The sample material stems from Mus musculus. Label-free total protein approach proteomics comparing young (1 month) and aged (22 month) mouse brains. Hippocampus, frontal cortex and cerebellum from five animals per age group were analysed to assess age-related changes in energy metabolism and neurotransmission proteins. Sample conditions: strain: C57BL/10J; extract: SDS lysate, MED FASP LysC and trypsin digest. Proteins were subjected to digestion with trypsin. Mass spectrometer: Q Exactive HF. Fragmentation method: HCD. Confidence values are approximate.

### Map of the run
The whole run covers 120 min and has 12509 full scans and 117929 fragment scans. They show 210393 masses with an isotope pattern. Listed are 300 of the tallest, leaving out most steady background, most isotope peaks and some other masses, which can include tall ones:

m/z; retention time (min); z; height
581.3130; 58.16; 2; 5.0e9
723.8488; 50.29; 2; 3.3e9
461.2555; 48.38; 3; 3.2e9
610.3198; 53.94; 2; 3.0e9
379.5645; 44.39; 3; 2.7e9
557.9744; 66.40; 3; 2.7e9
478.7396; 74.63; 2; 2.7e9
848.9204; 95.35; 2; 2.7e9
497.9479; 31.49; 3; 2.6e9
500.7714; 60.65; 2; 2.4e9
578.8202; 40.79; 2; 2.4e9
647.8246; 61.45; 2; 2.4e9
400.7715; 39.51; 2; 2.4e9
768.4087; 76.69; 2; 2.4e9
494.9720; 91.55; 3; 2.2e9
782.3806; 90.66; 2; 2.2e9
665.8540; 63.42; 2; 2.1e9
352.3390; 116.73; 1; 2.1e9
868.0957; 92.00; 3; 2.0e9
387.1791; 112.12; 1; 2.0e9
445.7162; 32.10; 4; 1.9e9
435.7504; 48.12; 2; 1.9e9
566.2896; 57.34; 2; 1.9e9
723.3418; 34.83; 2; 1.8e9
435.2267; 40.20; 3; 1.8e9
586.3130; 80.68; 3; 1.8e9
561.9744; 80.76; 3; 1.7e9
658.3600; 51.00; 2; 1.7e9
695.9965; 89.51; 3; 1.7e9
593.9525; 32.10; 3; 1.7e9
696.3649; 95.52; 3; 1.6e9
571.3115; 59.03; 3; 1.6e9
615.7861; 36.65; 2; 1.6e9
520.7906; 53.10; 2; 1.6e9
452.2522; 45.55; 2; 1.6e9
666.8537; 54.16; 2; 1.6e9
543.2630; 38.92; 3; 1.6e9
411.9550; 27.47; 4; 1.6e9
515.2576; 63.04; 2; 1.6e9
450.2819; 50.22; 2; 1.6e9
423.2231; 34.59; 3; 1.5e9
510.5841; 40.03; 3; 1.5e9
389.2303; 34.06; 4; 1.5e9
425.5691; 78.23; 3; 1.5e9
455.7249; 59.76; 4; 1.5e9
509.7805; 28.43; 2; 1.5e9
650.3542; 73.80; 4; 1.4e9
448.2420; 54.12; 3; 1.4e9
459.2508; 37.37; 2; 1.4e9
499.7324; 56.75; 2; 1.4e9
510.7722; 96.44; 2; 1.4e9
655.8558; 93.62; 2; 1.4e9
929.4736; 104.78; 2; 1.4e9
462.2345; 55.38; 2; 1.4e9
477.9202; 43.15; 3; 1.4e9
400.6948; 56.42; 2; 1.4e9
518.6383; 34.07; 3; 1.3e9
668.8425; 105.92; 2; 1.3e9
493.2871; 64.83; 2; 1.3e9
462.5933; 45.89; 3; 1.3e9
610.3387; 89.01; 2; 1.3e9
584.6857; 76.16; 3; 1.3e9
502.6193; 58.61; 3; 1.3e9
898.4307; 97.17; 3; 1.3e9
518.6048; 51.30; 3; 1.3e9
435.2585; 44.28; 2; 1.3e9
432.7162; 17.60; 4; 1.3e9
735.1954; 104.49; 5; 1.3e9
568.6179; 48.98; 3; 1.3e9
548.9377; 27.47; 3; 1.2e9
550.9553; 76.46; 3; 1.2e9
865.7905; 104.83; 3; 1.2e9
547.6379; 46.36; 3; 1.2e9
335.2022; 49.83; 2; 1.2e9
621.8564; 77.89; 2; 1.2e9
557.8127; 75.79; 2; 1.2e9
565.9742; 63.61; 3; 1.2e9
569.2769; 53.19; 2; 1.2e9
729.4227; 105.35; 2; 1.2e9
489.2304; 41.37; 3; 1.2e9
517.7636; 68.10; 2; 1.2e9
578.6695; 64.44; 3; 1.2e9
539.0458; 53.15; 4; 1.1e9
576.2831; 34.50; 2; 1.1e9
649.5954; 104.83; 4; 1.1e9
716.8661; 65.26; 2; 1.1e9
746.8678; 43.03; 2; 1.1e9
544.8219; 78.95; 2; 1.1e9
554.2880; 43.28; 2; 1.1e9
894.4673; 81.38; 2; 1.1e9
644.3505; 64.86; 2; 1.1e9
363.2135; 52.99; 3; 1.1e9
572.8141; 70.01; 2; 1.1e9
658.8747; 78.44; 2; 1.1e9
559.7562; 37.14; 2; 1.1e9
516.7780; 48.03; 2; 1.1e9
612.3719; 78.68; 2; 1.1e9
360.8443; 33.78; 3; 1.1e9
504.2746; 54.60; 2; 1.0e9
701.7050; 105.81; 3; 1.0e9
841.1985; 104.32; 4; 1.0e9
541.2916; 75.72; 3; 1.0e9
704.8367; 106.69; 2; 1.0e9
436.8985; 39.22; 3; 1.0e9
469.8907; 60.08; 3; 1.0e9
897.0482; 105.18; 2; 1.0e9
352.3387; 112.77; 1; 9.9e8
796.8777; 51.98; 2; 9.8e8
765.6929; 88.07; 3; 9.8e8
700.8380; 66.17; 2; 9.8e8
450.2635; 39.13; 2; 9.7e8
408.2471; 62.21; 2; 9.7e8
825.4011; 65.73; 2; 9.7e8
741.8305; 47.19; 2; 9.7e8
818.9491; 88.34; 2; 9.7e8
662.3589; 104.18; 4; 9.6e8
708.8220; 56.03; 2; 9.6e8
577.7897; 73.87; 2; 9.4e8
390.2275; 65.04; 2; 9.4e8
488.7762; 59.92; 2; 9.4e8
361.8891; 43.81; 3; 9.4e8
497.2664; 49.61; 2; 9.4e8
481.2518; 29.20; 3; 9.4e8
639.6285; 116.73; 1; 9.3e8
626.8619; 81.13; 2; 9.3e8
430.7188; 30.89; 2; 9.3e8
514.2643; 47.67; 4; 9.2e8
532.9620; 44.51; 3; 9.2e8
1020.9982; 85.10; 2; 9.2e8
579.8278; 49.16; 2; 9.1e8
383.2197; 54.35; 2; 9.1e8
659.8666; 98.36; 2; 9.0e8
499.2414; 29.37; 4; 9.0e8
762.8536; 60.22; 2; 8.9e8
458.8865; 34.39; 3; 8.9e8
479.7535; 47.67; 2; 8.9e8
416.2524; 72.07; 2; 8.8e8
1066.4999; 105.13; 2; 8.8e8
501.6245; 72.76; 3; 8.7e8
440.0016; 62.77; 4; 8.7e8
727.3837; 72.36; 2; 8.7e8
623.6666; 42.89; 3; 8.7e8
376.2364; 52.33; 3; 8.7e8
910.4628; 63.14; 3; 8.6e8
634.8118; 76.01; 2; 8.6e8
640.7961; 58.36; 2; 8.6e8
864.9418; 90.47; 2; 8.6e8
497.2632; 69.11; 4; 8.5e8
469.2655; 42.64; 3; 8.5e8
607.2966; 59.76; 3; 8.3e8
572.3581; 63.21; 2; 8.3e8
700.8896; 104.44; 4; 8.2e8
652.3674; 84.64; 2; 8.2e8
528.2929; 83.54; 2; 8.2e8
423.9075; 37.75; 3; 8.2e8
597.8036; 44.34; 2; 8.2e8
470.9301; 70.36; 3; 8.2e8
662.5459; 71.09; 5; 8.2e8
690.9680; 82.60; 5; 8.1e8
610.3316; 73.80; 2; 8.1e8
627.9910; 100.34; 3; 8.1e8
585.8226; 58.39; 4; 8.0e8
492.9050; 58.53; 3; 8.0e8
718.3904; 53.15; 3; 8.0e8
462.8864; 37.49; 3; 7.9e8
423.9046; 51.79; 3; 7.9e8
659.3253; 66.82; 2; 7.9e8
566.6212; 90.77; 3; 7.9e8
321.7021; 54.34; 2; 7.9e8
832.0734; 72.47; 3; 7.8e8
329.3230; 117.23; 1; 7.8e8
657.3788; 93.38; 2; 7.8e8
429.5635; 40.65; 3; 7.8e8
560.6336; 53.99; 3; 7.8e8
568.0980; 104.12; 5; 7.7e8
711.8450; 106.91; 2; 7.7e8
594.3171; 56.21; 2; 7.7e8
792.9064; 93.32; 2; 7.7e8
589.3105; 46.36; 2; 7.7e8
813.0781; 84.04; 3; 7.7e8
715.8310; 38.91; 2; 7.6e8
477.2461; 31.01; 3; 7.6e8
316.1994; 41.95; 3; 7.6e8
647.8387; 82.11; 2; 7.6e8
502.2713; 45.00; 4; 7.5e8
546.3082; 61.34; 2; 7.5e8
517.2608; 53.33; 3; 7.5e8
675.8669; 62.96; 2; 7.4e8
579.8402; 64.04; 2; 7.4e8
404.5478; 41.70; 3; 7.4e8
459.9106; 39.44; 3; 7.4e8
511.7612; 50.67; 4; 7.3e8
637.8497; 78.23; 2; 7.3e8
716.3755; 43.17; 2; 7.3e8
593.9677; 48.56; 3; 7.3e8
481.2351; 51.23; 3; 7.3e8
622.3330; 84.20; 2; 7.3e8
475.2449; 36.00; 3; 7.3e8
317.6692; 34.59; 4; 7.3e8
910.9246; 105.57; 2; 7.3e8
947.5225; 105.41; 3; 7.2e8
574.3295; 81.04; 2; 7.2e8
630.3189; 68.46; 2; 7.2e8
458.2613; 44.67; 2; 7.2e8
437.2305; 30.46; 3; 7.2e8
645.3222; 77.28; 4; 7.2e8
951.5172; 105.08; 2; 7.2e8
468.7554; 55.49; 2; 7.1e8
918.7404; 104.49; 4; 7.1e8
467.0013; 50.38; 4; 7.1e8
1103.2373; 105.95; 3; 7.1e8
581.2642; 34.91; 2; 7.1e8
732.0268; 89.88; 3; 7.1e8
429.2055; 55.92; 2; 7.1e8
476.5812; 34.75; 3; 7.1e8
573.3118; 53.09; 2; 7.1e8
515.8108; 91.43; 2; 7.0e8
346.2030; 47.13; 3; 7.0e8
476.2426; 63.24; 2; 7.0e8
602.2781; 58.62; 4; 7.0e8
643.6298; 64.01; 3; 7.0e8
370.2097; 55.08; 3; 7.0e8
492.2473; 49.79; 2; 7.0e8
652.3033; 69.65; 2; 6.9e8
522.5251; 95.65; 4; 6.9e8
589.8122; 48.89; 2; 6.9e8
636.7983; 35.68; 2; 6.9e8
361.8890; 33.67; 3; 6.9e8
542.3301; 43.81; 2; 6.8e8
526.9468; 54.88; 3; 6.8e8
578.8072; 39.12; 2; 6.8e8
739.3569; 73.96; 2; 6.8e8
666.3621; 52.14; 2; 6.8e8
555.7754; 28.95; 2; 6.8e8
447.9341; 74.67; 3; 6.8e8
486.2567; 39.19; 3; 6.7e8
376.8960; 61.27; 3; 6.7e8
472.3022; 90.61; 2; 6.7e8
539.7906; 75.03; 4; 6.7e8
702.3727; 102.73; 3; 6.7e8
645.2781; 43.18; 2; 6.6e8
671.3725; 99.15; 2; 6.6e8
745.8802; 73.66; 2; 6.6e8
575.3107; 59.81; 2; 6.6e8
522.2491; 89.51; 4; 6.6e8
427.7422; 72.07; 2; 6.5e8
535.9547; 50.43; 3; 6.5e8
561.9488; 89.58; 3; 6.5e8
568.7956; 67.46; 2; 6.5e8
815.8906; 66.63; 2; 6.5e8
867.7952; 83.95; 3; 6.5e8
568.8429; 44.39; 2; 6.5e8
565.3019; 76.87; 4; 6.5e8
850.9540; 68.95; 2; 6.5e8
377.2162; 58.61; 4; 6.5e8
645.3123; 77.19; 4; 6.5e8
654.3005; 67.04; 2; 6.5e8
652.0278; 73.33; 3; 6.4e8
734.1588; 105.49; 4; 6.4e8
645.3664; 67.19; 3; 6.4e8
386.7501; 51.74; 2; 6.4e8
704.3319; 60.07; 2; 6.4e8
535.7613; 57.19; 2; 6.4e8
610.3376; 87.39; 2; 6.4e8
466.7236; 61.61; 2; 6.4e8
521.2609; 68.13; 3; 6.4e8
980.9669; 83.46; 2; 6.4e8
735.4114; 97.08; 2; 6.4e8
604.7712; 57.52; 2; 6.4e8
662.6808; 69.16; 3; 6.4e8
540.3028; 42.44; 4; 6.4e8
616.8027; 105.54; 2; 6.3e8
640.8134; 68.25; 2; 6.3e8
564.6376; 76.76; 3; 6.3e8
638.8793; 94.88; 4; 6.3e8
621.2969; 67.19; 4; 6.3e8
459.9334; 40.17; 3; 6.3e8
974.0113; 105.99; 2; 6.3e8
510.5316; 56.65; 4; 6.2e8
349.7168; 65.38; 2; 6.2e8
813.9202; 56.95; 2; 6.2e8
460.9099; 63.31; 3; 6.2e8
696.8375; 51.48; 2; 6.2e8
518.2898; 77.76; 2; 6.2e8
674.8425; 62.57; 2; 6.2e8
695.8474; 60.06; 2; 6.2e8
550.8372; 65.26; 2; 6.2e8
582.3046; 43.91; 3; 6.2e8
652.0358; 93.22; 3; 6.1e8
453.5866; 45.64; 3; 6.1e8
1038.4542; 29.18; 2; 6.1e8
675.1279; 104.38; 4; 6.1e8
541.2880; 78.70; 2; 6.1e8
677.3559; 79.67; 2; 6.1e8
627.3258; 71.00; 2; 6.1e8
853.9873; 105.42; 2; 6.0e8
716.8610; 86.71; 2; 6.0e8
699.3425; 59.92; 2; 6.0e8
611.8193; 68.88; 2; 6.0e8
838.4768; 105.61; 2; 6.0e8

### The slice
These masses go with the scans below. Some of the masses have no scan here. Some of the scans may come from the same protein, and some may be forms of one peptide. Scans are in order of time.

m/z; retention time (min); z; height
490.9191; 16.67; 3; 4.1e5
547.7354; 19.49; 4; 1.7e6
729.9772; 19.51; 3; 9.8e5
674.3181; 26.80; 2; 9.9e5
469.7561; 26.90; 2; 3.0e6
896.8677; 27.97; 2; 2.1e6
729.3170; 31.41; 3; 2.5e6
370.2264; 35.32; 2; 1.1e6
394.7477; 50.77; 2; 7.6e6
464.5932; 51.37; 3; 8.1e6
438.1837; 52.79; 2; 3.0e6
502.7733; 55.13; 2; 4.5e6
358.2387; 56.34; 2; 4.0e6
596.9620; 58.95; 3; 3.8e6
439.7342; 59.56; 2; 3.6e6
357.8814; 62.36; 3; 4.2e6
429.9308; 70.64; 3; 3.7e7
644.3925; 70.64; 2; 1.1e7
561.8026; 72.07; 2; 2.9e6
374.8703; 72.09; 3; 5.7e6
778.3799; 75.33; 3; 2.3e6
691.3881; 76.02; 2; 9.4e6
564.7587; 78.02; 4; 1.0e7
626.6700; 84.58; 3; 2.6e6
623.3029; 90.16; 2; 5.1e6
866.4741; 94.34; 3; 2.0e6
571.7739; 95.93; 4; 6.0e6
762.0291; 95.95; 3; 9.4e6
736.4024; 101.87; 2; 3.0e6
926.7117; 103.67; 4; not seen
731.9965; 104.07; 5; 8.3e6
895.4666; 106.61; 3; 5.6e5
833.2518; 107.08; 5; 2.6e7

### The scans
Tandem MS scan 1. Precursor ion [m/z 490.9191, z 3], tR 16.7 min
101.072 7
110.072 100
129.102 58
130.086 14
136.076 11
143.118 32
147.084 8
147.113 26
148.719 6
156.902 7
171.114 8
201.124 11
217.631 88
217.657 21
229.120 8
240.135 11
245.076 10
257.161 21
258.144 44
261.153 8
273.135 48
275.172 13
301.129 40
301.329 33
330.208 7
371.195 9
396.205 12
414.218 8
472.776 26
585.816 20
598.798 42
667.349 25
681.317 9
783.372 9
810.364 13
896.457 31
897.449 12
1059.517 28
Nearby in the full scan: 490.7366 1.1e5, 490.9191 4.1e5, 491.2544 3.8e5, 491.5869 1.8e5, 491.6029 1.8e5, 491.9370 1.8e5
Peak labels:
y(1)+ 147.11
y(2)+ 275.17
y(11)++ 585.82
y(12)++ 667.35
b(2)+ 301.13
b(3)+ 414.22
b(6)++ 371.20
b(11)++ 598.80
y(1)-H2O+ 129.10
y(1)-NH3+ 130.09
y(2)-H2O+ 257.16
y(2)-NH3+ 258.14
b(3)-H2O+ 396.21
a(2)+ 273.14
int(LG-CO) 143.12
int(LG) 171.11
Q immonium 101.07
H immonium 110.07
Y immonium 136.08
Candidate: HYLGNRPVGSDQK [0.99]
Source protein: Bridge-like lipid transfer protein family member 3B (Bltp3b, A2RSJ4)

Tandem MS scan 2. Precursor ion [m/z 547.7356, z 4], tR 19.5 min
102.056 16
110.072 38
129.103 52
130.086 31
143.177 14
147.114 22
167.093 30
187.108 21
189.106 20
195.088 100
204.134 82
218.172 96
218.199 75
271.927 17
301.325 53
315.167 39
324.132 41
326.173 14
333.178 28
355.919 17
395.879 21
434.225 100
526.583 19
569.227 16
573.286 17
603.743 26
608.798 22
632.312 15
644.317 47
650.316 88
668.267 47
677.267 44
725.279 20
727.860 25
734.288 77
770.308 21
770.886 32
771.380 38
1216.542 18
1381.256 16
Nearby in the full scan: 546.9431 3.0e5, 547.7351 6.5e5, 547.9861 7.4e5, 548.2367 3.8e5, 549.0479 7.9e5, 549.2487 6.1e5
Peak labels:
y(1)+ 147.11
y(2)+ 204.13
y(3)+ 333.18
y(3)++ 167.09
y(4)+ 434.23
y(6)+ 650.32
b(2)+ 195.09
b(3)+ 324.13
b(6)+ 569.23
b(13)++ 677.27
b(14)++ 734.29
y(1)-H2O+ 129.10
y(1)-NH3+ 130.09
y(2)-NH3+ 187.11
y(3)-H2O+ 315.17
y(6)-H2O+ 632.31
b(12)-H2O++ 603.74
b(13)-H2O++ 668.27
b(14)-H2O++ 725.28
E immonium 102.06
H immonium 110.07
Candidate: GHETSGNTDHSTENACLTEGK [0.99]
Source protein: Tectonin beta-propeller repeat-containing protein 1 (Tecpr1, Q80VP0)

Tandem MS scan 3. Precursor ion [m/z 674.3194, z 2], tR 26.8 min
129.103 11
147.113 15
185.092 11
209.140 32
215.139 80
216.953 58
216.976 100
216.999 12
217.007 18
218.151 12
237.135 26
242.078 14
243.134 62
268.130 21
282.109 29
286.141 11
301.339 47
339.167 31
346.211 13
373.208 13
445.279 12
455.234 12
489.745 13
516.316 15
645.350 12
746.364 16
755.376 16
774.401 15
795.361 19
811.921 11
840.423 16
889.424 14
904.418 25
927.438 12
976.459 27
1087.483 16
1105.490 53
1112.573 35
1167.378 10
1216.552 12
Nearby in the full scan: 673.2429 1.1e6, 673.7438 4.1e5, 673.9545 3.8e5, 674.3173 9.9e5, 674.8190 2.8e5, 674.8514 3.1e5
Peak labels:
y(1)+ 147.11
y(2)+ 218.15
y(3)+ 346.21
y(4)+ 445.28
y(5)+ 516.32
y(6)+ 645.35
y(7)+ 774.40
y(8)+ 889.42
y(9)+ 976.46
y(10)+ 1105.49
b(2)+ 243.13
y(1)-H2O+ 129.10
y(10)-H2O+ 1087.48
y(11)-H2O+ 1216.55
a(2)+ 215.14
Candidate: IEESDEEAVQAK [0.99]
Source protein: Lysine-specific demethylase 2A (Kdm2a, P59997)

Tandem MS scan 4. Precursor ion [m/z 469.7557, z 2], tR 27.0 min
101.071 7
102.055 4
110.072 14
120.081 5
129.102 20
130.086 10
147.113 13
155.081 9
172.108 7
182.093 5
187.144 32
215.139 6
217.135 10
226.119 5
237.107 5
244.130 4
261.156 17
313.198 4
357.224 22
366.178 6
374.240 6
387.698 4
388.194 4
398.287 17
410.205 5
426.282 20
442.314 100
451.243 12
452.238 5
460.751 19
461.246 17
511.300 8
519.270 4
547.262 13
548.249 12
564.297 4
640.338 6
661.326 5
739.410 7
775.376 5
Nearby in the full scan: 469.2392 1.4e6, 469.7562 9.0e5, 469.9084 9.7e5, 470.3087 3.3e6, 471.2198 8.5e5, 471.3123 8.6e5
Peak labels: no assignments
Candidate: not identified

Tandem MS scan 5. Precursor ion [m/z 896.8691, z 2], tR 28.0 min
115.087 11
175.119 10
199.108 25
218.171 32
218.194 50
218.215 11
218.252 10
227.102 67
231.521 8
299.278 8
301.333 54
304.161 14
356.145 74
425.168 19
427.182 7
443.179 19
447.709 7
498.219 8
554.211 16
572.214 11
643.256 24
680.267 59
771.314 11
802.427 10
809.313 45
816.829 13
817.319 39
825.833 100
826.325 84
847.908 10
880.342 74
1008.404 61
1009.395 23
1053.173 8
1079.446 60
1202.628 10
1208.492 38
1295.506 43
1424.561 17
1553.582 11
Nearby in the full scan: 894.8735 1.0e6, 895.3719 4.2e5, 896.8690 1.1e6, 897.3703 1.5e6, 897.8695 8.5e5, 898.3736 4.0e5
Peak labels:
y(1)+ 175.12
y(2)+ 304.16
y(6)+ 680.27
y(7)+ 809.31
y(8)+ 880.34
y(9)+ 1008.40
y(10)+ 1079.45
y(11)+ 1208.49
y(12)+ 1295.51
y(13)+ 1424.56
y(14)+ 1553.58
y(15)++ 825.83
b(5)+ 498.22
y(15)-H2O++ 816.83
y(15)-NH3++ 817.32
a(2)+ 115.09
int(PE-CO) 199.11
int(PE) 227.10
int(PEE) 356.15
int(APEE) 427.18
int(PEES) 443.18
int(PEESEA) 643.26
Candidate: AAPEESEAQAEGCSEER [0.99]
Source protein: H/ACA ribonucleoprotein complex subunit 2 (Nhp2, Q9CRB2)

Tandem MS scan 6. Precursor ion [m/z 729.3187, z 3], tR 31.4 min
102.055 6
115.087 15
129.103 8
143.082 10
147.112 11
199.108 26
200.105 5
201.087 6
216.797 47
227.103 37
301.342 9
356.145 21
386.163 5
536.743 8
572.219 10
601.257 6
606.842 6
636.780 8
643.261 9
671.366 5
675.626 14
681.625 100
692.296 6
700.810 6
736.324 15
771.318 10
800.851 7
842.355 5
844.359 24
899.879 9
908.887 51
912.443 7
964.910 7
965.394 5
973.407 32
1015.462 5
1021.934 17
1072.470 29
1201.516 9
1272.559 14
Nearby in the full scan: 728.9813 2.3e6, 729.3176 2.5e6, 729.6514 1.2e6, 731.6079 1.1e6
Peak labels:
y(1)+ 147.11
y(7)+ 912.44
y(8)+ 1015.46
y(9)+ 1072.47
y(9)++ 536.74
y(10)+ 1201.52
y(10)++ 601.26
y(11)+ 1272.56
y(11)++ 636.78
y(12)++ 700.81
y(13)++ 736.32
y(14)++ 800.85
y(15)++ 844.36
y(16)++ 908.89
y(17)++ 973.41
y(18)++ 1021.93
y(18)+++ 681.63
b(2)+ 143.08
y(1)-H2O+ 129.10
y(12)-NH3++ 692.30
y(16)-H2O++ 899.88
y(17)-NH3++ 964.91
a(2)+ 115.09
int(PE-CO) 199.11
int(EA) 201.09
int(PE) 227.10
int(PEE) 356.15
int(PEESE) 572.22
int(PEESEA) 643.26
E immonium 102.06
Candidate: AAPEESEAQAEGCSEERTYK via the M+1 peak [0.99]
Source protein: H/ACA ribonucleoprotein complex subunit 2 (Nhp2, Q9CRB2)

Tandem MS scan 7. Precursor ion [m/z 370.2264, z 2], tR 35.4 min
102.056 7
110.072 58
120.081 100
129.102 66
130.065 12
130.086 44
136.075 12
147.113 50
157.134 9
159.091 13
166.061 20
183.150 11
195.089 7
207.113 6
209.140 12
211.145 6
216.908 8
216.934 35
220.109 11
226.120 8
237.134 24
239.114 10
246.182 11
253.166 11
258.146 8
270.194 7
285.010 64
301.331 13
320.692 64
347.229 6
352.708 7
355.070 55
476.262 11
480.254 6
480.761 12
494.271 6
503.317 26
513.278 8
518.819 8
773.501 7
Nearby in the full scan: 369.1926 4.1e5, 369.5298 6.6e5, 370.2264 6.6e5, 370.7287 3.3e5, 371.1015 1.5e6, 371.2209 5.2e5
Peak labels:
y(1)+ 147.11
y(3)+ 347.23
y(5)+ 503.32
y(6)++ 320.69
b(2)+ 237.13
b(5)+ 480.25
y(1)-H2O+ 129.10
y(1)-NH3+ 130.09
a(2)+ 209.14
H immonium 110.07
Candidate: VHGVSLK [0.98]
Source protein: Voltage-gated potassium channel subunit beta-1 (Kcnab1, A0A5F8MPA4)

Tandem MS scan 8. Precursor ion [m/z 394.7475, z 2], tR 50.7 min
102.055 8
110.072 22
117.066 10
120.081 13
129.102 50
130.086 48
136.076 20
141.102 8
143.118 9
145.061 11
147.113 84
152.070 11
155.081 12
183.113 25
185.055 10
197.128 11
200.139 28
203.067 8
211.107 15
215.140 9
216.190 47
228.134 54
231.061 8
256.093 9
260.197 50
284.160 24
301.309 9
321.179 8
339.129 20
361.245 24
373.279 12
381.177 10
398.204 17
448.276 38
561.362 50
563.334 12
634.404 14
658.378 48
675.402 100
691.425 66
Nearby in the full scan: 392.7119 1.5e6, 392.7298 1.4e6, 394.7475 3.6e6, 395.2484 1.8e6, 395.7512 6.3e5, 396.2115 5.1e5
Peak labels:
y(1)+ 147.11
y(2)+ 260.20
y(3)+ 361.25
y(4)+ 448.28
y(5)+ 561.36
y(6)+ 675.40
b(2)+ 228.13
y(1)-H2O+ 129.10
y(1)-NH3+ 130.09
y(6)-NH3+ 658.38
b(2)-NH3+ 211.11
a(2)+ 200.14
int(TL-H2O) 197.13
int(TL) 215.14
Candidate: INLSTLK [0.99]
Source protein: Bridge-like lipid transfer protein family member 3B (Bltp3b, A2RSJ4)

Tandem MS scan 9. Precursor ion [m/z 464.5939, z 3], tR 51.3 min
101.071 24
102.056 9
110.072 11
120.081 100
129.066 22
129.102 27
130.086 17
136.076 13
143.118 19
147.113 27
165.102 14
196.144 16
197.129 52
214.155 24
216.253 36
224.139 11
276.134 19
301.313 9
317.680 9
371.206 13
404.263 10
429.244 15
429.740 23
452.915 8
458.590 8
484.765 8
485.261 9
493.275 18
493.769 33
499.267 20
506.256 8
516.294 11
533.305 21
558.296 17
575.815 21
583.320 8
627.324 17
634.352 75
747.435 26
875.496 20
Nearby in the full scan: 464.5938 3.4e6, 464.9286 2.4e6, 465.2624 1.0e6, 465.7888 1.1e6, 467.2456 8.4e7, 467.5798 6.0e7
Peak labels:
y(1)+ 147.11
y(3)+ 404.26
y(4)+ 533.31
y(5)+ 634.35
y(5)++ 317.68
y(6)+ 747.44
y(7)+ 875.50
y(9)++ 575.82
y(1)-H2O+ 129.10
y(1)-NH3+ 130.09
y(7)-H2O++ 429.24
y(7)-NH3++ 429.74
y(8)-H2O++ 493.28
y(8)-NH3++ 493.77
b(2)-H2O+ 224.14
b(3)-H2O+ 371.21
b(4)-H2O+ 499.27
b(5)-H2O+ 627.32
a(1)+ 101.07
a(2)+ 214.16
precursor-H2O+++ 458.59
int(FQ) 276.13
E immonium 102.06
F immonium 120.08
Candidate: QIFQQLTERTK [0.99]
Source protein: Tectonin beta-propeller repeat-containing protein 1 (Tecpr1, Q80VP0)

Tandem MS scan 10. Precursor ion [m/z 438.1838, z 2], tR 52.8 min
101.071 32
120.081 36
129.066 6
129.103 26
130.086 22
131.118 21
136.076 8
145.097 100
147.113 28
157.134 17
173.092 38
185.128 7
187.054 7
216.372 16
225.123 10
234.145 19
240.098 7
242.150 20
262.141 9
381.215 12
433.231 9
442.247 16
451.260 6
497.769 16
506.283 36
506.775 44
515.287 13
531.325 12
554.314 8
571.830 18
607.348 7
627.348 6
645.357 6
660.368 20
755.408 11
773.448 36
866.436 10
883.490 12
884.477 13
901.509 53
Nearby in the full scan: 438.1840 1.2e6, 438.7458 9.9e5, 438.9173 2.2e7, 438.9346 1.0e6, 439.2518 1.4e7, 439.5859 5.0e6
Peak labels:
y(1)+ 147.11
y(2)+ 234.15
y(3)+ 381.22
y(1)-H2O+ 129.10
y(1)-NH3+ 130.09
F immonium 120.08
Candidate: ECDFFSK [0.90]
Source protein: Bridge-like lipid transfer protein family member 3B (Bltp3b, A2RSJ4)
Probable co-eluting peptide: TALQQLERIDK/3 at m/z 438.92, with b(2)+ 173.09, y(2)+ 262.14, y(4)+ 531.33, y(5)+ 660.37, y(6)+ 773.45, y(7)+ 901.51

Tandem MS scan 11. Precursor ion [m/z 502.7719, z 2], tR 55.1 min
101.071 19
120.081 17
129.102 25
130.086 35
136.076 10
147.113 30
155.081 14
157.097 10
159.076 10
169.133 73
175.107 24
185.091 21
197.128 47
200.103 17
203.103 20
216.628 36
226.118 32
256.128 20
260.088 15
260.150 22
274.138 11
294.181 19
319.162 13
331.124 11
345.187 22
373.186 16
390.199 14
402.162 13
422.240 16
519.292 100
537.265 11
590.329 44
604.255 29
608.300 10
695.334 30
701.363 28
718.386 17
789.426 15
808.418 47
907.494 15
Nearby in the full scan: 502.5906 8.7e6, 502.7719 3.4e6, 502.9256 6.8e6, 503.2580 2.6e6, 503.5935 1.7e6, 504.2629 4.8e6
Peak labels:
y(1)+ 147.11
y(3)+ 319.16
y(4)+ 390.20
y(5)+ 537.27
y(6)+ 608.30
y(7)+ 695.33
y(8)+ 808.42
y(9)+ 907.49
b(2)+ 197.13
y(1)-H2O+ 129.10
y(1)-NH3+ 130.09
a(2)+ 169.13
F immonium 120.08
Candidate: PVISAFAGDK [0.99]
Source protein: Cerebellin-4 (Cbln4, Q8BME9)

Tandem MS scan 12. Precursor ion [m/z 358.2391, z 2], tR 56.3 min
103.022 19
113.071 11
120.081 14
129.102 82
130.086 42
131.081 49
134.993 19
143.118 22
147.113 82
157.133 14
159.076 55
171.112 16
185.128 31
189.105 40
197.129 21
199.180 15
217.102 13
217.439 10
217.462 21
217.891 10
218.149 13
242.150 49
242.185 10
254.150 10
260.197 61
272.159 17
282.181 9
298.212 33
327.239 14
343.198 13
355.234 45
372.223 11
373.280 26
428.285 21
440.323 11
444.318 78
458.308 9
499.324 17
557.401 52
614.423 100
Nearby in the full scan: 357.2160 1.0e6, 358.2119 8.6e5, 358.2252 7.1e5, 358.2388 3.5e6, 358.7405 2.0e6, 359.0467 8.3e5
Peak labels:
y(1)+ 147.11
y(2)+ 260.20
y(3)+ 373.28
y(4)+ 444.32
y(5)+ 557.40
y(6)+ 614.42
b(2)+ 159.08
b(3)+ 272.16
b(4)+ 343.20
y(1)-H2O+ 129.10
y(1)-NH3+ 130.09
y(2)-H2O+ 242.19
b(3)-H2O+ 254.15
a(2)+ 131.08
int(GL-CO) 143.12
int(LA-CO) 157.13
int(GL) 171.11
int(LA) 185.13
int(GLA) 242.15
int(LAL) 298.21
int(GLAL) 355.23
Candidate: TGLALIK [0.99]
Source protein: bMERB domain-containing protein 1 (Bmerb1, Q8R1Y2)

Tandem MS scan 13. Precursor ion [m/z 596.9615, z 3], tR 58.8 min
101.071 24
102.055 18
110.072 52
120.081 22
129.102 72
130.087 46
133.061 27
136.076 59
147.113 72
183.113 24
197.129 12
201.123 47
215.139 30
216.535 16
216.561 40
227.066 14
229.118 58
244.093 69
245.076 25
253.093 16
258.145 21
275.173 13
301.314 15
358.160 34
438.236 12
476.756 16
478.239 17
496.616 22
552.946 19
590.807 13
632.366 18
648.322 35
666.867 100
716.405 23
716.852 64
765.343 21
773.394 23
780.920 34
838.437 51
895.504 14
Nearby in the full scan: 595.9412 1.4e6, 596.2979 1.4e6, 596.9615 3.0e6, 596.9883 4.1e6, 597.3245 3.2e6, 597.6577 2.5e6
Peak labels:
y(1)+ 147.11
y(8)++ 476.76
y(10)++ 590.81
y(11)++ 648.32
y(12)++ 716.85
y(12)+++ 478.24
y(13)++ 773.39
b(2)+ 244.09
b(13)++ 765.34
y(1)-H2O+ 129.10
y(1)-NH3+ 130.09
b(2)-NH3+ 227.07
Q immonium 101.07
E immonium 102.06
H immonium 110.07
Y immonium 136.08
Candidate: DQIHDVEGRYMQGLK [0.99]
Source protein: Leucine-rich repeat flightless-interacting protein 2 (Lrrfip2, A0A668KLE1)

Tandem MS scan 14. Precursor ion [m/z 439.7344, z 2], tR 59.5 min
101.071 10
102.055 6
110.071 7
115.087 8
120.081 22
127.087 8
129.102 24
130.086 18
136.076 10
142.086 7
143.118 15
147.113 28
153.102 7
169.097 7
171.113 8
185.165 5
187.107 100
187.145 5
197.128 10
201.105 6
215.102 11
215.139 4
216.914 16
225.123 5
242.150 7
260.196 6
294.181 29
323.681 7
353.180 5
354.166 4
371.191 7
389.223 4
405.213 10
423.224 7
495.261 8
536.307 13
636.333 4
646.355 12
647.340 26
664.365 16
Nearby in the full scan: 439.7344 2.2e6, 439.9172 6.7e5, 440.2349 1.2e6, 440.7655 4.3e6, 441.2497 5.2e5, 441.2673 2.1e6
Peak labels:
y(1)+ 147.11
y(2)+ 294.18
y(3)+ 423.22
y(4)+ 536.31
y(5)+ 664.37
b(2)+ 215.10
y(1)-H2O+ 129.10
y(1)-NH3+ 130.09
y(3)-H2O+ 405.21
y(5)-H2O+ 646.36
y(5)-NH3+ 647.34
y(5)-H2O++ 323.68
a(2)+ 187.11
int(QL) 242.15
int(QLE-H2O) 353.18
int(QLE) 371.19
Q immonium 101.07
E immonium 102.06
F immonium 120.08
Candidate: DVQLEFK [0.99]
Source protein: Tectonin beta-propeller repeat-containing protein 1 (Tecpr1, Q80VP0)

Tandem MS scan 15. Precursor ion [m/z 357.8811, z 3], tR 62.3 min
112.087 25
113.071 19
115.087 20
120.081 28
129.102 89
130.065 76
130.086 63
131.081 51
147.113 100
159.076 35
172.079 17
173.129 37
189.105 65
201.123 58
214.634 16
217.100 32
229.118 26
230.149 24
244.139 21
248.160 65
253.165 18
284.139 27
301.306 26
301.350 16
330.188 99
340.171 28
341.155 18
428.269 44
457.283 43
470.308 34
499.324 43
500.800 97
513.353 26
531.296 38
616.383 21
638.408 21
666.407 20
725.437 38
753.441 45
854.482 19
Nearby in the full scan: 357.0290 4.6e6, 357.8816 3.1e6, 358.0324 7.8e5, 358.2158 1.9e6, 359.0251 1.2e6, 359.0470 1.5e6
Peak labels:
y(1)+ 147.11
y(2)+ 248.16
y(4)+ 531.30
y(7)++ 457.28
y(8)++ 500.80
b(2)+ 159.08
b(4)++ 214.63
y(1)-H2O+ 129.10
y(1)-NH3+ 130.09
y(2)-H2O+ 230.15
a(2)+ 131.08
int(SIRI) 470.31
R-NH3 immonium 112.09
Candidate: ASIRIPWTK [0.99]
Source protein: Bridge-like lipid transfer protein family member 3B (Bltp3b, A2RSJ4)

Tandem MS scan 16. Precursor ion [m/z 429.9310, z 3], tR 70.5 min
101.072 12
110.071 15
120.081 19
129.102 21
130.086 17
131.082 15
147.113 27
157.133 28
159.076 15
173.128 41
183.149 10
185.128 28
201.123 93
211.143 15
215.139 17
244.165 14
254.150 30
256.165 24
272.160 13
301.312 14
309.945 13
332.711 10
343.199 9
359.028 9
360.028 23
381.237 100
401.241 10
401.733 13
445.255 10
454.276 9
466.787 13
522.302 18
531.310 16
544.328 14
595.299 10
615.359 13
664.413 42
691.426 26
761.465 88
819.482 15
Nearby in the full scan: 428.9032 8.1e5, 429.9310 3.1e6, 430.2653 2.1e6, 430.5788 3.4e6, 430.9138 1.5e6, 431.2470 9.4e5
Peak labels:
y(1)+ 147.11
y(4)+ 454.28
y(6)+ 664.41
y(6)++ 332.71
y(7)+ 761.47
y(7)++ 381.24
b(2)+ 159.08
b(3)+ 272.16
b(4)+ 343.20
y(1)-H2O+ 129.10
y(1)-NH3+ 130.09
y(2)-NH3+ 201.12
b(3)-H2O+ 254.15
a(2)+ 131.08
a(3)+ 244.17
int(LA-CO) 157.13
int(LP-CO) 183.15
int(LA) 185.13
int(LP) 211.14
int(LAA) 256.17
int(PPLH) 445.26
int(PPLHVA) 615.36
H immonium 110.07
Candidate: ASLAALPPLHVAK [0.99]
Source protein: Dynactin subunit 1 (Dctn1, O08788)

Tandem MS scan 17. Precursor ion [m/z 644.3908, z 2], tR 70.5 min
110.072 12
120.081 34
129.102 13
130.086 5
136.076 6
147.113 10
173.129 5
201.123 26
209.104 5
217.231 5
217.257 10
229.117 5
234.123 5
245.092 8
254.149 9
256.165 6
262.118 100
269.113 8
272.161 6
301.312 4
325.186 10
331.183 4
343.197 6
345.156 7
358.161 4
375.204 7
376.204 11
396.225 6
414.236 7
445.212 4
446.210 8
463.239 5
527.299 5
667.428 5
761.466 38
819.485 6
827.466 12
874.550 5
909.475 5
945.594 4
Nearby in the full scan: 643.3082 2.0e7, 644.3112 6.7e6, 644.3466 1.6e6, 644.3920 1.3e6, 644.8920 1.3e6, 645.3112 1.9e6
Same neutral mass as scan 16, in a different charge state and at about the same time. Recurring here: that scan's b(3)+, b(4)+, y(1)+ and y(7)+.
Peak labels:
y(1)+ 147.11
y(7)+ 761.47
y(8)+ 874.55
y(9)+ 945.59
b(3)+ 272.16
b(4)+ 343.20
b(5)+ 414.24
y(1)-H2O+ 129.10
y(1)-NH3+ 130.09
y(2)-NH3+ 201.12
b(3)-H2O+ 254.15
b(4)-H2O+ 325.19
b(5)-H2O+ 396.23
int(LAA) 256.17
H immonium 110.07
Candidate: ASLAALPPLHVAK [0.90]
Source protein: Dynactin subunit 1 (Dctn1, O08788)

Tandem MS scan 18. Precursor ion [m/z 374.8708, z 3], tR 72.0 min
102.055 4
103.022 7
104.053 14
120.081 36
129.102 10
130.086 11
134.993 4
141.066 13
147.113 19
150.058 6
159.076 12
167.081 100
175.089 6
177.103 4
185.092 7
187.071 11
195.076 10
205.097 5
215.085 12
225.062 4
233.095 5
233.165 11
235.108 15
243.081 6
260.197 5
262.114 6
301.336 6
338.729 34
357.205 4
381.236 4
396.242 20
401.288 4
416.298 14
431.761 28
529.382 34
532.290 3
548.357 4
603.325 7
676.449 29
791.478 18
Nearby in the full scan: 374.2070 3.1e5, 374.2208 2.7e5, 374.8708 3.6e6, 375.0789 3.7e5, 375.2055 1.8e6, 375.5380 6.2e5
Peak labels:
y(1)+ 147.11
y(2)+ 260.20
y(3)+ 416.30
y(4)+ 529.38
y(5)+ 676.45
y(5)++ 338.73
y(6)+ 791.48
y(6)++ 396.24
y(7)++ 431.76
y(1)-H2O+ 129.10
y(1)-NH3+ 130.09
b(2)-H2O+ 243.08
a(1)+ 102.06
a(2)+ 233.10
int(AD-CO) 159.08
int(AD) 187.07
int(DFLR) 532.29
M immonium 104.05
F immonium 120.08
Candidate: EMADFLRIK [0.99]
Source protein: bMERB domain-containing protein 1 (Bmerb1, Q8R1Y2)

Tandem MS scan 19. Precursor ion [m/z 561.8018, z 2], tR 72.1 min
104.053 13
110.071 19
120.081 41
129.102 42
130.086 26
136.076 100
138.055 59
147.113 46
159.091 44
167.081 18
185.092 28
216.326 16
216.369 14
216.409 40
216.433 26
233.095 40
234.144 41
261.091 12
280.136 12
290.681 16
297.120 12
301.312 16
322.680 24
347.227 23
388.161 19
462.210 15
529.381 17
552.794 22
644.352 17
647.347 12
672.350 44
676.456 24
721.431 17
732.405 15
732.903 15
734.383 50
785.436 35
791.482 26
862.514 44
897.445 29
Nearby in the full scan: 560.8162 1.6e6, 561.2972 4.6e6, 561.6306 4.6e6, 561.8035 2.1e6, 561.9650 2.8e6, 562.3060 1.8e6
The same neutral mass as scan 18, at another charge and at about the same time. Recurring here: scan 18's y(1)+, y(4)+, y(5)+ and y(6)+.
Peak labels:
y(1)+ 147.11
y(4)+ 529.38
y(5)+ 676.46
y(6)+ 791.48
y(7)+ 862.51
b(2)+ 261.09
y(1)-H2O+ 129.10
y(1)-NH3+ 130.09
a(2)+ 233.10
precursor-H2O++ 552.79
M immonium 104.05
F immonium 120.08
Candidate: EMADFLRIK [0.99]
Source protein: bMERB domain-containing protein 1 (Bmerb1, Q8R1Y2)
Probable co-eluting peptide: AM(ox)SRPILYSNWLSK/3 at m/z 561.30, with y(2)+ 234.14, y(3)+ 347.23, b(6)+ 672.35, y(6)+ 734.38, b(7)+ 785.44, y(7)+ 897.45

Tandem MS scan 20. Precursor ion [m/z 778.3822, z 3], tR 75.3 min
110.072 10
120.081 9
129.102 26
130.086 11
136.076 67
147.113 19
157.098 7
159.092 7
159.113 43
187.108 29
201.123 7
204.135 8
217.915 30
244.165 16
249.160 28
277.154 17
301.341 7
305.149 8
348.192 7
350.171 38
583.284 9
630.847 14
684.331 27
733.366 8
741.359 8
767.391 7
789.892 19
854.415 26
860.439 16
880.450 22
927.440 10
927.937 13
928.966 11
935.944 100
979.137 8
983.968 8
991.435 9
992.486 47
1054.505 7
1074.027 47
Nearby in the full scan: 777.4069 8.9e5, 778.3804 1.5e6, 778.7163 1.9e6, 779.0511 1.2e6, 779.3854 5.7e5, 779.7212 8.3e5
Peak labels:
y(5)+ 583.28
y(6)+ 684.33
y(8)+ 880.45
y(13)++ 789.89
y(14)++ 854.42
y(15)++ 935.94
y(16)++ 992.49
y(17)++ 1074.03
b(2)+ 187.11
b(3)+ 350.17
y(15)-NH3++ 927.44
y(16)-NH3++ 983.97
a(2)+ 159.11
int(VT) 201.12
int(YI-CO) 249.16
int(YI) 277.15
Y immonium 136.08
W immonium 159.09
y(15)-NH3++ 13C 927.94
Candidate: SVYIYENQRWNPVTGYTSR [0.90]
Source protein: Tectonin beta-propeller repeat-containing protein 1 (Tecpr1, Q80VP0)

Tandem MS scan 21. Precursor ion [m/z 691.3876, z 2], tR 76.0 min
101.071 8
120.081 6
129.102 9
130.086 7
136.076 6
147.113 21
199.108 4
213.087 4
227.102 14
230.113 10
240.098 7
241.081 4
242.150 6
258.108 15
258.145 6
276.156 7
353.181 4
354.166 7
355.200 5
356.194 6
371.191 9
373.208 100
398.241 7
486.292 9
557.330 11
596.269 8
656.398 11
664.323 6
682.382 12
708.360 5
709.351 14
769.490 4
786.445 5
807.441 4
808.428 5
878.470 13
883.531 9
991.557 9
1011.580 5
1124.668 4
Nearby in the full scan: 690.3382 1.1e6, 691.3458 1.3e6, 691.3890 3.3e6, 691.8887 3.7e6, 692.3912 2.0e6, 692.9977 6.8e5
Peak labels:
y(1)+ 147.11
y(2)+ 276.16
y(3)+ 373.21
y(4)+ 486.29
y(5)+ 557.33
y(6)+ 656.40
y(7)+ 769.49
y(8)+ 883.53
y(9)+ 1011.58
y(10)+ 1124.67
b(2)+ 258.11
b(3)+ 371.19
y(1)-H2O+ 129.10
y(1)-NH3+ 130.09
y(2)-H2O+ 258.15
y(3)-H2O+ 355.20
b(2)-H2O+ 240.10
b(2)-NH3+ 241.08
b(3)-H2O+ 353.18
b(3)-NH3+ 354.17
b(5)-NH3+ 596.27
b(6)-NH3+ 709.35
b(7)-H2O+ 807.44
b(8)-H2O+ 878.47
b(9)-H2O+ 991.56
a(1)+ 101.07
a(2)+ 230.11
precursor-H2O++ 682.38
int(PE-CO) 199.11
int(PE) 227.10
int(LQ) 242.15
int(LQN) 356.19
int(NLVA) 398.24
Candidate: QELQNLVAIPEK [0.99]
Source protein: bMERB domain-containing protein 1 (Bmerb1, Q8R1Y2)

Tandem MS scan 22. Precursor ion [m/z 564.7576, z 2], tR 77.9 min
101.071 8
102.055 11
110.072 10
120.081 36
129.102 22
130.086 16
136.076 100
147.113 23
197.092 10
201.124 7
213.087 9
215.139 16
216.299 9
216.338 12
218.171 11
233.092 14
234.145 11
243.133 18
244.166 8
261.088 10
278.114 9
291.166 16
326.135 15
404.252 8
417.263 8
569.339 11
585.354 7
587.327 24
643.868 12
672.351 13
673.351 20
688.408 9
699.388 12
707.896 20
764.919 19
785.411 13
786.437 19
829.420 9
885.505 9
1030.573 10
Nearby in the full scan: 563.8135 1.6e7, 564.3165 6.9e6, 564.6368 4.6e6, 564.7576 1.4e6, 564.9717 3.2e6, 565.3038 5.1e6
Peak labels:
y(1)+ 147.11
y(1)-H2O+ 129.10
y(1)-NH3+ 130.09
y(2)-NH3+ 233.09
b(2)-H2O+ 197.09
F immonium 120.08
Candidate: VDMALFDSCK [0.60]
Source protein: Zinc finger FYVE domain-containing protein 16 (Zfyve16, Q80U44), if the peptide is right

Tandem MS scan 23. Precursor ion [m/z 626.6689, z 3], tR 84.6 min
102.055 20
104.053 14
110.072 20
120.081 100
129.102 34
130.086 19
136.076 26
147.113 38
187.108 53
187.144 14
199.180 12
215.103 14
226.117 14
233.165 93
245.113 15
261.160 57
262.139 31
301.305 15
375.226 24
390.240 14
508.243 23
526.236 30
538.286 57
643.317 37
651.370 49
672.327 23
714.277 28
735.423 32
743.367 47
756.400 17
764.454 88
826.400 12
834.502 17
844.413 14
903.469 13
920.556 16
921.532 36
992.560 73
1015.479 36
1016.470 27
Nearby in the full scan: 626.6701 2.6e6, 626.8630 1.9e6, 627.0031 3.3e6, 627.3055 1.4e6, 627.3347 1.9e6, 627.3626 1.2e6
Peak labels:
y(1)+ 147.11
y(2)+ 262.14
y(3)+ 375.23
y(4)+ 538.29
y(5)+ 651.37
y(6)+ 764.45
b(2)+ 215.10
b(6)+ 672.33
b(7)+ 743.37
b(8)+ 844.41
b(10)+ 1015.48
b(10)++ 508.24
y(1)-H2O+ 129.10
y(1)-NH3+ 130.09
y(2)-NH3+ 245.11
b(8)-H2O+ 826.40
a(2)+ 187.11
int(LLY) 390.24
E immonium 102.06
Y immonium 136.08
Candidate: DVTREAATNGVLLYLDK [0.99]
Source protein: Cerebellin-4 (Cbln4, Q8BME9)

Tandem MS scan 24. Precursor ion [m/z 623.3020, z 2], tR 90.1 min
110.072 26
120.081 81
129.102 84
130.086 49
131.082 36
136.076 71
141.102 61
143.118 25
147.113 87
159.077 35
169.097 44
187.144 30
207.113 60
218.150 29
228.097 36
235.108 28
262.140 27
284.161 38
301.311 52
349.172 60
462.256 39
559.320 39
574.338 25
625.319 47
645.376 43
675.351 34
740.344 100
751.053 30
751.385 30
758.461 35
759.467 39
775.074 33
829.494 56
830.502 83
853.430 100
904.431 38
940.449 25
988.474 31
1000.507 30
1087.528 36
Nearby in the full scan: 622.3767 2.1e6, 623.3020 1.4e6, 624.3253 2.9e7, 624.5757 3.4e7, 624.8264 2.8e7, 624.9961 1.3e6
Peak labels:
y(1)+ 147.11
y(2)+ 262.14
y(3)+ 349.17
y(4)+ 462.26
y(5)+ 625.32
y(6)+ 740.34
y(7)+ 853.43
y(8)+ 1000.51
y(9)+ 1087.53
b(2)+ 159.08
y(1)-H2O+ 129.10
y(1)-NH3+ 130.09
b(3)-H2O+ 228.10
a(2)+ 131.08
int(SF-CO) 207.11
int(SF) 235.11
F immonium 120.08
Y immonium 136.08
Candidate: GTSFLDYLSDK [0.99]
Source protein: Bridge-like lipid transfer protein family member 3B (Bltp3b, A2RSJ4)

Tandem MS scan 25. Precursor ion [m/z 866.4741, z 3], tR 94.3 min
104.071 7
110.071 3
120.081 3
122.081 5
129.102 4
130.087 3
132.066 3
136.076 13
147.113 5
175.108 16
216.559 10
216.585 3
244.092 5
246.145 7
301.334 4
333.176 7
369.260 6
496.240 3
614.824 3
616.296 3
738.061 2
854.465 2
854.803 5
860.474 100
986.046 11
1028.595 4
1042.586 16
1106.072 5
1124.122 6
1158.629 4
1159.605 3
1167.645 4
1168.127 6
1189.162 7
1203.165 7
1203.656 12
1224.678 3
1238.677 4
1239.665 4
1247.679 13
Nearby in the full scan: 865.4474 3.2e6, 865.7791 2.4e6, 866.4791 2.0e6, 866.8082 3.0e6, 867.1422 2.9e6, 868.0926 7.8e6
Peak labels: no assignments
Candidate: unassigned

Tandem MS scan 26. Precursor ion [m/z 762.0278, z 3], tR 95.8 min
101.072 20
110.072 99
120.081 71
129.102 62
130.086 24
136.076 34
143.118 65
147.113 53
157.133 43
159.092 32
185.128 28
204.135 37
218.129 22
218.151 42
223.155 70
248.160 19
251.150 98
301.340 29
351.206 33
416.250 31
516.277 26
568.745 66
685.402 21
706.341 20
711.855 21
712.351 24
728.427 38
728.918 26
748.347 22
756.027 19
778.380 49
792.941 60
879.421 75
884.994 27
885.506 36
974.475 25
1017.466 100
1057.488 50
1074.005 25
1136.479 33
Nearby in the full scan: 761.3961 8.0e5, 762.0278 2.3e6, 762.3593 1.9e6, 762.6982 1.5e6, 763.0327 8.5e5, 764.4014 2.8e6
Peak labels:
y(1)+ 147.11
y(2)+ 248.16
y(7)+ 778.38
y(8)+ 879.42
y(18)++ 1057.49
y(1)-H2O+ 129.10
y(1)-NH3+ 130.09
b(4)-H2O+ 351.21
a(2)+ 143.12
precursor-H2O+++ 756.03
int(PTDRFM) 748.35
Q immonium 101.07
F immonium 120.08
W immonium 159.09
Candidate: GLPTDRFMWSDVTGLQECTK [0.90]; or HLSAEDFSRVFAMSPEEFGK [0.05]
Different peptides fit this precursor.
Source protein: Tectonin beta-propeller repeat-containing protein 1 (Tecpr1, Q80VP0)

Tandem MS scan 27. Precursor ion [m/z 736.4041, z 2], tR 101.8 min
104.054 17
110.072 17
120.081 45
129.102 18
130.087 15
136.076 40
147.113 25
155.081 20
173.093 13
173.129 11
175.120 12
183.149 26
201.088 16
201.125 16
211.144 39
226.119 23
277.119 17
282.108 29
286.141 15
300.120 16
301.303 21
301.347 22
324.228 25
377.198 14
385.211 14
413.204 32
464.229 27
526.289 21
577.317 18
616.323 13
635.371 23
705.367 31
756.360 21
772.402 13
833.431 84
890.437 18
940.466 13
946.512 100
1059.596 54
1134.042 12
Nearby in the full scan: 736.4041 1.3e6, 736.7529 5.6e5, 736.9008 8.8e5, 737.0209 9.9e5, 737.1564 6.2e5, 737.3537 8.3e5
Peak labels:
y(1)+ 175.12
y(3)+ 377.20
y(4)+ 464.23
y(5)+ 577.32
y(6)+ 705.37
y(7)+ 833.43
y(8)+ 946.51
y(9)+ 1059.60
y(11)++ 635.37
b(3)+ 300.12
b(4)+ 413.20
b(5)+ 526.29
b(3)-H2O+ 282.11
a(4)+ 385.21
int(IS-CO) 173.13
int(PL-CO) 183.15
int(IS) 201.13
int(PL) 211.14
int(PLL) 324.23
M immonium 104.05
Candidate: DSPLLLQQISAMR [0.99]
Source protein: Dynactin subunit 1 (Dctn1, O08788)

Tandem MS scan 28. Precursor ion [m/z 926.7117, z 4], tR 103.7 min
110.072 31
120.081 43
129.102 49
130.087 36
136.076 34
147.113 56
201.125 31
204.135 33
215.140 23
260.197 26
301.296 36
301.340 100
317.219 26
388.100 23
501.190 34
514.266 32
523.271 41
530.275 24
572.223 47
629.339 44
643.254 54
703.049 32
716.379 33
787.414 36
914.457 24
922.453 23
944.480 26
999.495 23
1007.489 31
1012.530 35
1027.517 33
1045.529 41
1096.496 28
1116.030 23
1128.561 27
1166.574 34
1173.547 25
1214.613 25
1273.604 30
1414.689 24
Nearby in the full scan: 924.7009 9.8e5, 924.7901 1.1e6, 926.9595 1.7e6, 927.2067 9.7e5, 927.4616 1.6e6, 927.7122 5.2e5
Peak labels:
y(1)+ 147.11
y(2)+ 204.14
y(3)+ 317.22
y(10)+ 1012.53
y(12)+ 1214.61
y(14)+ 1414.69
y(21)++ 1116.03
y(22)++ 1173.55
y(24)++ 1273.60
b(5)+ 530.28
b(6)+ 629.34
b(7)+ 716.38
b(9)+ 944.48
b(10)+ 1045.53
b(10)++ 523.27
y(1)-H2O+ 129.10
y(1)-NH3+ 130.09
b(10)-H2O+ 1027.52
b(10)-H2O++ 514.27
precursor-NH3++++ 922.45
int(SL) 201.13
int(TL) 215.14
H immonium 110.07
Candidate: RSASQVSLDTLSLDSMVLEEQAESDGSDSHVLLGK [0.90]
Source protein: Bridge-like lipid transfer protein family member 3B (Bltp3b, A2RSJ4)

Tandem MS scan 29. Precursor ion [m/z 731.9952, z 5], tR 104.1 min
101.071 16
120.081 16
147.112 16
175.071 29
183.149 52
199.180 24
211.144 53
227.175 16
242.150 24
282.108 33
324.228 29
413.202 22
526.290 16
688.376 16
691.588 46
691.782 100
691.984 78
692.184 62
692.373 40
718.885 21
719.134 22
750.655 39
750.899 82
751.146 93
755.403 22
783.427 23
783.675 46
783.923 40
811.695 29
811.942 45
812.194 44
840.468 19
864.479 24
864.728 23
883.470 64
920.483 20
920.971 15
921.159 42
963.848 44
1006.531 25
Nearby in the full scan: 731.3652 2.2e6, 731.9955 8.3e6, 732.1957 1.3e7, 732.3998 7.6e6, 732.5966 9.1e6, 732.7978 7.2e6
Peak labels:
y(1)+ 147.11
y(12)++ 692.37
y(16)++ 920.48
y(23)+++ 883.47
y(24)+++ 921.16
y(25)+++ 963.85
y(26)+++ 1006.53
y(30)^5 691.59
b(4)+ 413.20
b(5)+ 526.29
b(14)++ 783.92
b(3)-H2O+ 282.11
b(13)-NH3++ 718.89
a(2)+ 175.07
int(PLL) 324.23
Q immonium 101.07
y(30)^5 13C 691.78
y(30)^5 13C2 691.98
y(30)^5 13C3 692.18
Candidate: DSPLLLQQISAMRLHISQLQHENSILRGAQMK [0.90]
Source protein: Dynactin subunit 1 (Dctn1, O08788)

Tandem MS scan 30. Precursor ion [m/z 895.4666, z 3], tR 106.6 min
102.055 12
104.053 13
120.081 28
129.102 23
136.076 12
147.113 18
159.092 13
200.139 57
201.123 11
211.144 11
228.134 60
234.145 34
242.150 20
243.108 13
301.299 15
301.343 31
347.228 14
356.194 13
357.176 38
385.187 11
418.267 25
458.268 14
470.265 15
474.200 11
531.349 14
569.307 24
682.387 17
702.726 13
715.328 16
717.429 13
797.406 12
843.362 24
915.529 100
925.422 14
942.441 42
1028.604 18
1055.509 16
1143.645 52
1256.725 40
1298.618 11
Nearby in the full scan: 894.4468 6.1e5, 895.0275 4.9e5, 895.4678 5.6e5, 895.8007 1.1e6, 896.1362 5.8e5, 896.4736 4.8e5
Peak labels:
y(1)+ 147.11
y(2)+ 234.15
y(3)+ 347.23
y(4)+ 418.27
y(5)+ 531.35
y(6)+ 717.43
y(8)+ 915.53
y(8)++ 458.27
y(9)+ 1028.60
y(10)+ 1143.65
y(11)+ 1256.73
b(2)+ 228.13
b(3)+ 357.18
b(4)+ 470.27
b(8)+ 942.44
y(1)-H2O+ 129.10
y(4)-NH3++ 201.12
b(8)-NH3+ 925.42
a(2)+ 200.14
int(LP) 211.14
int(LQ) 242.15
int(QN) 243.11
int(LQN) 356.19
int(PTW) 385.19
int(NMLD) 474.20
int(PTWLA) 569.31
E immonium 102.06
M immonium 104.05
W immonium 159.09
Candidate: NLELDEEVLQNMLDLPTWLAISK [0.99]
Source protein: Bridge-like lipid transfer protein family member 3B (Bltp3b, A2RSJ4)

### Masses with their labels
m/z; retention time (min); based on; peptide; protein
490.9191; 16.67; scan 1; HYLGNRPVGSDQK; Bltp3b
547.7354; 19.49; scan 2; GHETSGNTDHSTENACLTEGK; Tecpr1
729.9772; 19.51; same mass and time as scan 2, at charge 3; GHETSGNTDHSTENACLTEGK; Tecpr1
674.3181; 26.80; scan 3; IEESDEEAVQAK; Kdm2a
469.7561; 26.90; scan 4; unassigned; -
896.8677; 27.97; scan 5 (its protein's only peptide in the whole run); AAPEESEAQAEGCSEER; Nhp2 (rests on one peptide)
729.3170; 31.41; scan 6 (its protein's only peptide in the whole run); AAPEESEAQAEGCSEERTYK via the M+1 peak; Nhp2 (rests on one peptide)
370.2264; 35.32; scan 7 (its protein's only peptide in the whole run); VHGVSLK; Kcnab1 (rests on one peptide)
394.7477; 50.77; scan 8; INLSTLK; Bltp3b
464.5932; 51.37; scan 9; QIFQQLTERTK; Tecpr1
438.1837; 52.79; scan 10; ECDFFSK; Bltp3b
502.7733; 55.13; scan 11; PVISAFAGDK; Cbln4
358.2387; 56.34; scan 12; TGLALIK; Bmerb1
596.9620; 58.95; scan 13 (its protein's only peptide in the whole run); DQIHDVEGRYMQGLK; Lrrfip2 (rests on one peptide)
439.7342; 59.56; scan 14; DVQLEFK; Tecpr1
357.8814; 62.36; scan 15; ASIRIPWTK; Bltp3b
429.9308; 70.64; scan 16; ASLAALPPLHVAK; Dctn1
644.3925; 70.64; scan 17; ASLAALPPLHVAK; Dctn1
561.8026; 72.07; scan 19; EMADFLRIK; Bmerb1
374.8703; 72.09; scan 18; EMADFLRIK; Bmerb1
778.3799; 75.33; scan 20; SVYIYENQRWNPVTGYTSR; Tecpr1
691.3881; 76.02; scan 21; QELQNLVAIPEK; Bmerb1
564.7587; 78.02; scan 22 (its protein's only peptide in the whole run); VDMALFDSCK (uncertain); Zfyve16, if the peptide is right (rests on one peptide)
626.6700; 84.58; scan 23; DVTREAATNGVLLYLDK; Cbln4
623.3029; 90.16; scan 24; GTSFLDYLSDK; Bltp3b
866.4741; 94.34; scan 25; unassigned; -
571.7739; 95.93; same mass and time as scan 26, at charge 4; GLPTDRFMWSDVTGLQECTK; Tecpr1
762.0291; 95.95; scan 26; GLPTDRFMWSDVTGLQECTK; Tecpr1
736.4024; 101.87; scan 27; DSPLLLQQISAMR; Dctn1
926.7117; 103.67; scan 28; RSASQVSLDTLSLDSMVLEEQAESDGSDSHVLLGK; Bltp3b
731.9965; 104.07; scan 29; DSPLLLQQISAMRLHISQLQHENSILRGAQMK; Dctn1
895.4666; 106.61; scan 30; NLELDEEVLQNMLDLPTWLAISK; Bltp3b
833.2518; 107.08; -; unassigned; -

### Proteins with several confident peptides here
- Scans 1, 8, 10, 15, 24, 28 and 30: 7 peptides of Bridge-like lipid transfer protein family member 3B (Bltp3b, A2RSJ4). These scans cover residues 25-31, 38-60, 66-74, 632-638, 959-969, 1105-1139 and 1230-1242 of its 1457 residues.
- Scans 2, 9, 14, 20 and 26: 5 peptides of Tectonin beta-propeller repeat-containing protein 1 (Tecpr1, Q80VP0). These scans cover residues 30-36, 448-468, 586-596 and 825-863 of its 1166 residues.
- Scans 5 and 6: 2 peptides of H/ACA ribonucleoprotein complex subunit 2 (Nhp2, Q9CRB2). These scans cover residues 6-25 of its 153 residues.
- Scans 11 and 23: 2 peptides of Cerebellin-4 (Cbln4, Q8BME9). These scans cover residues 142-168 of its 198 residues.
- Scans 12, 18, 19 and 21: 3 peptides of bMERB domain-containing protein 1 (Bmerb1, Q8R1Y2). These scans cover residues 91-102, 146-154 and 186-192 of its 203 residues.
- Scans 16, 17, 27 and 29: 3 peptides of Dynactin subunit 1 (Dctn1, O08788). These scans cover residues 1089-1133 of its 1281 residues.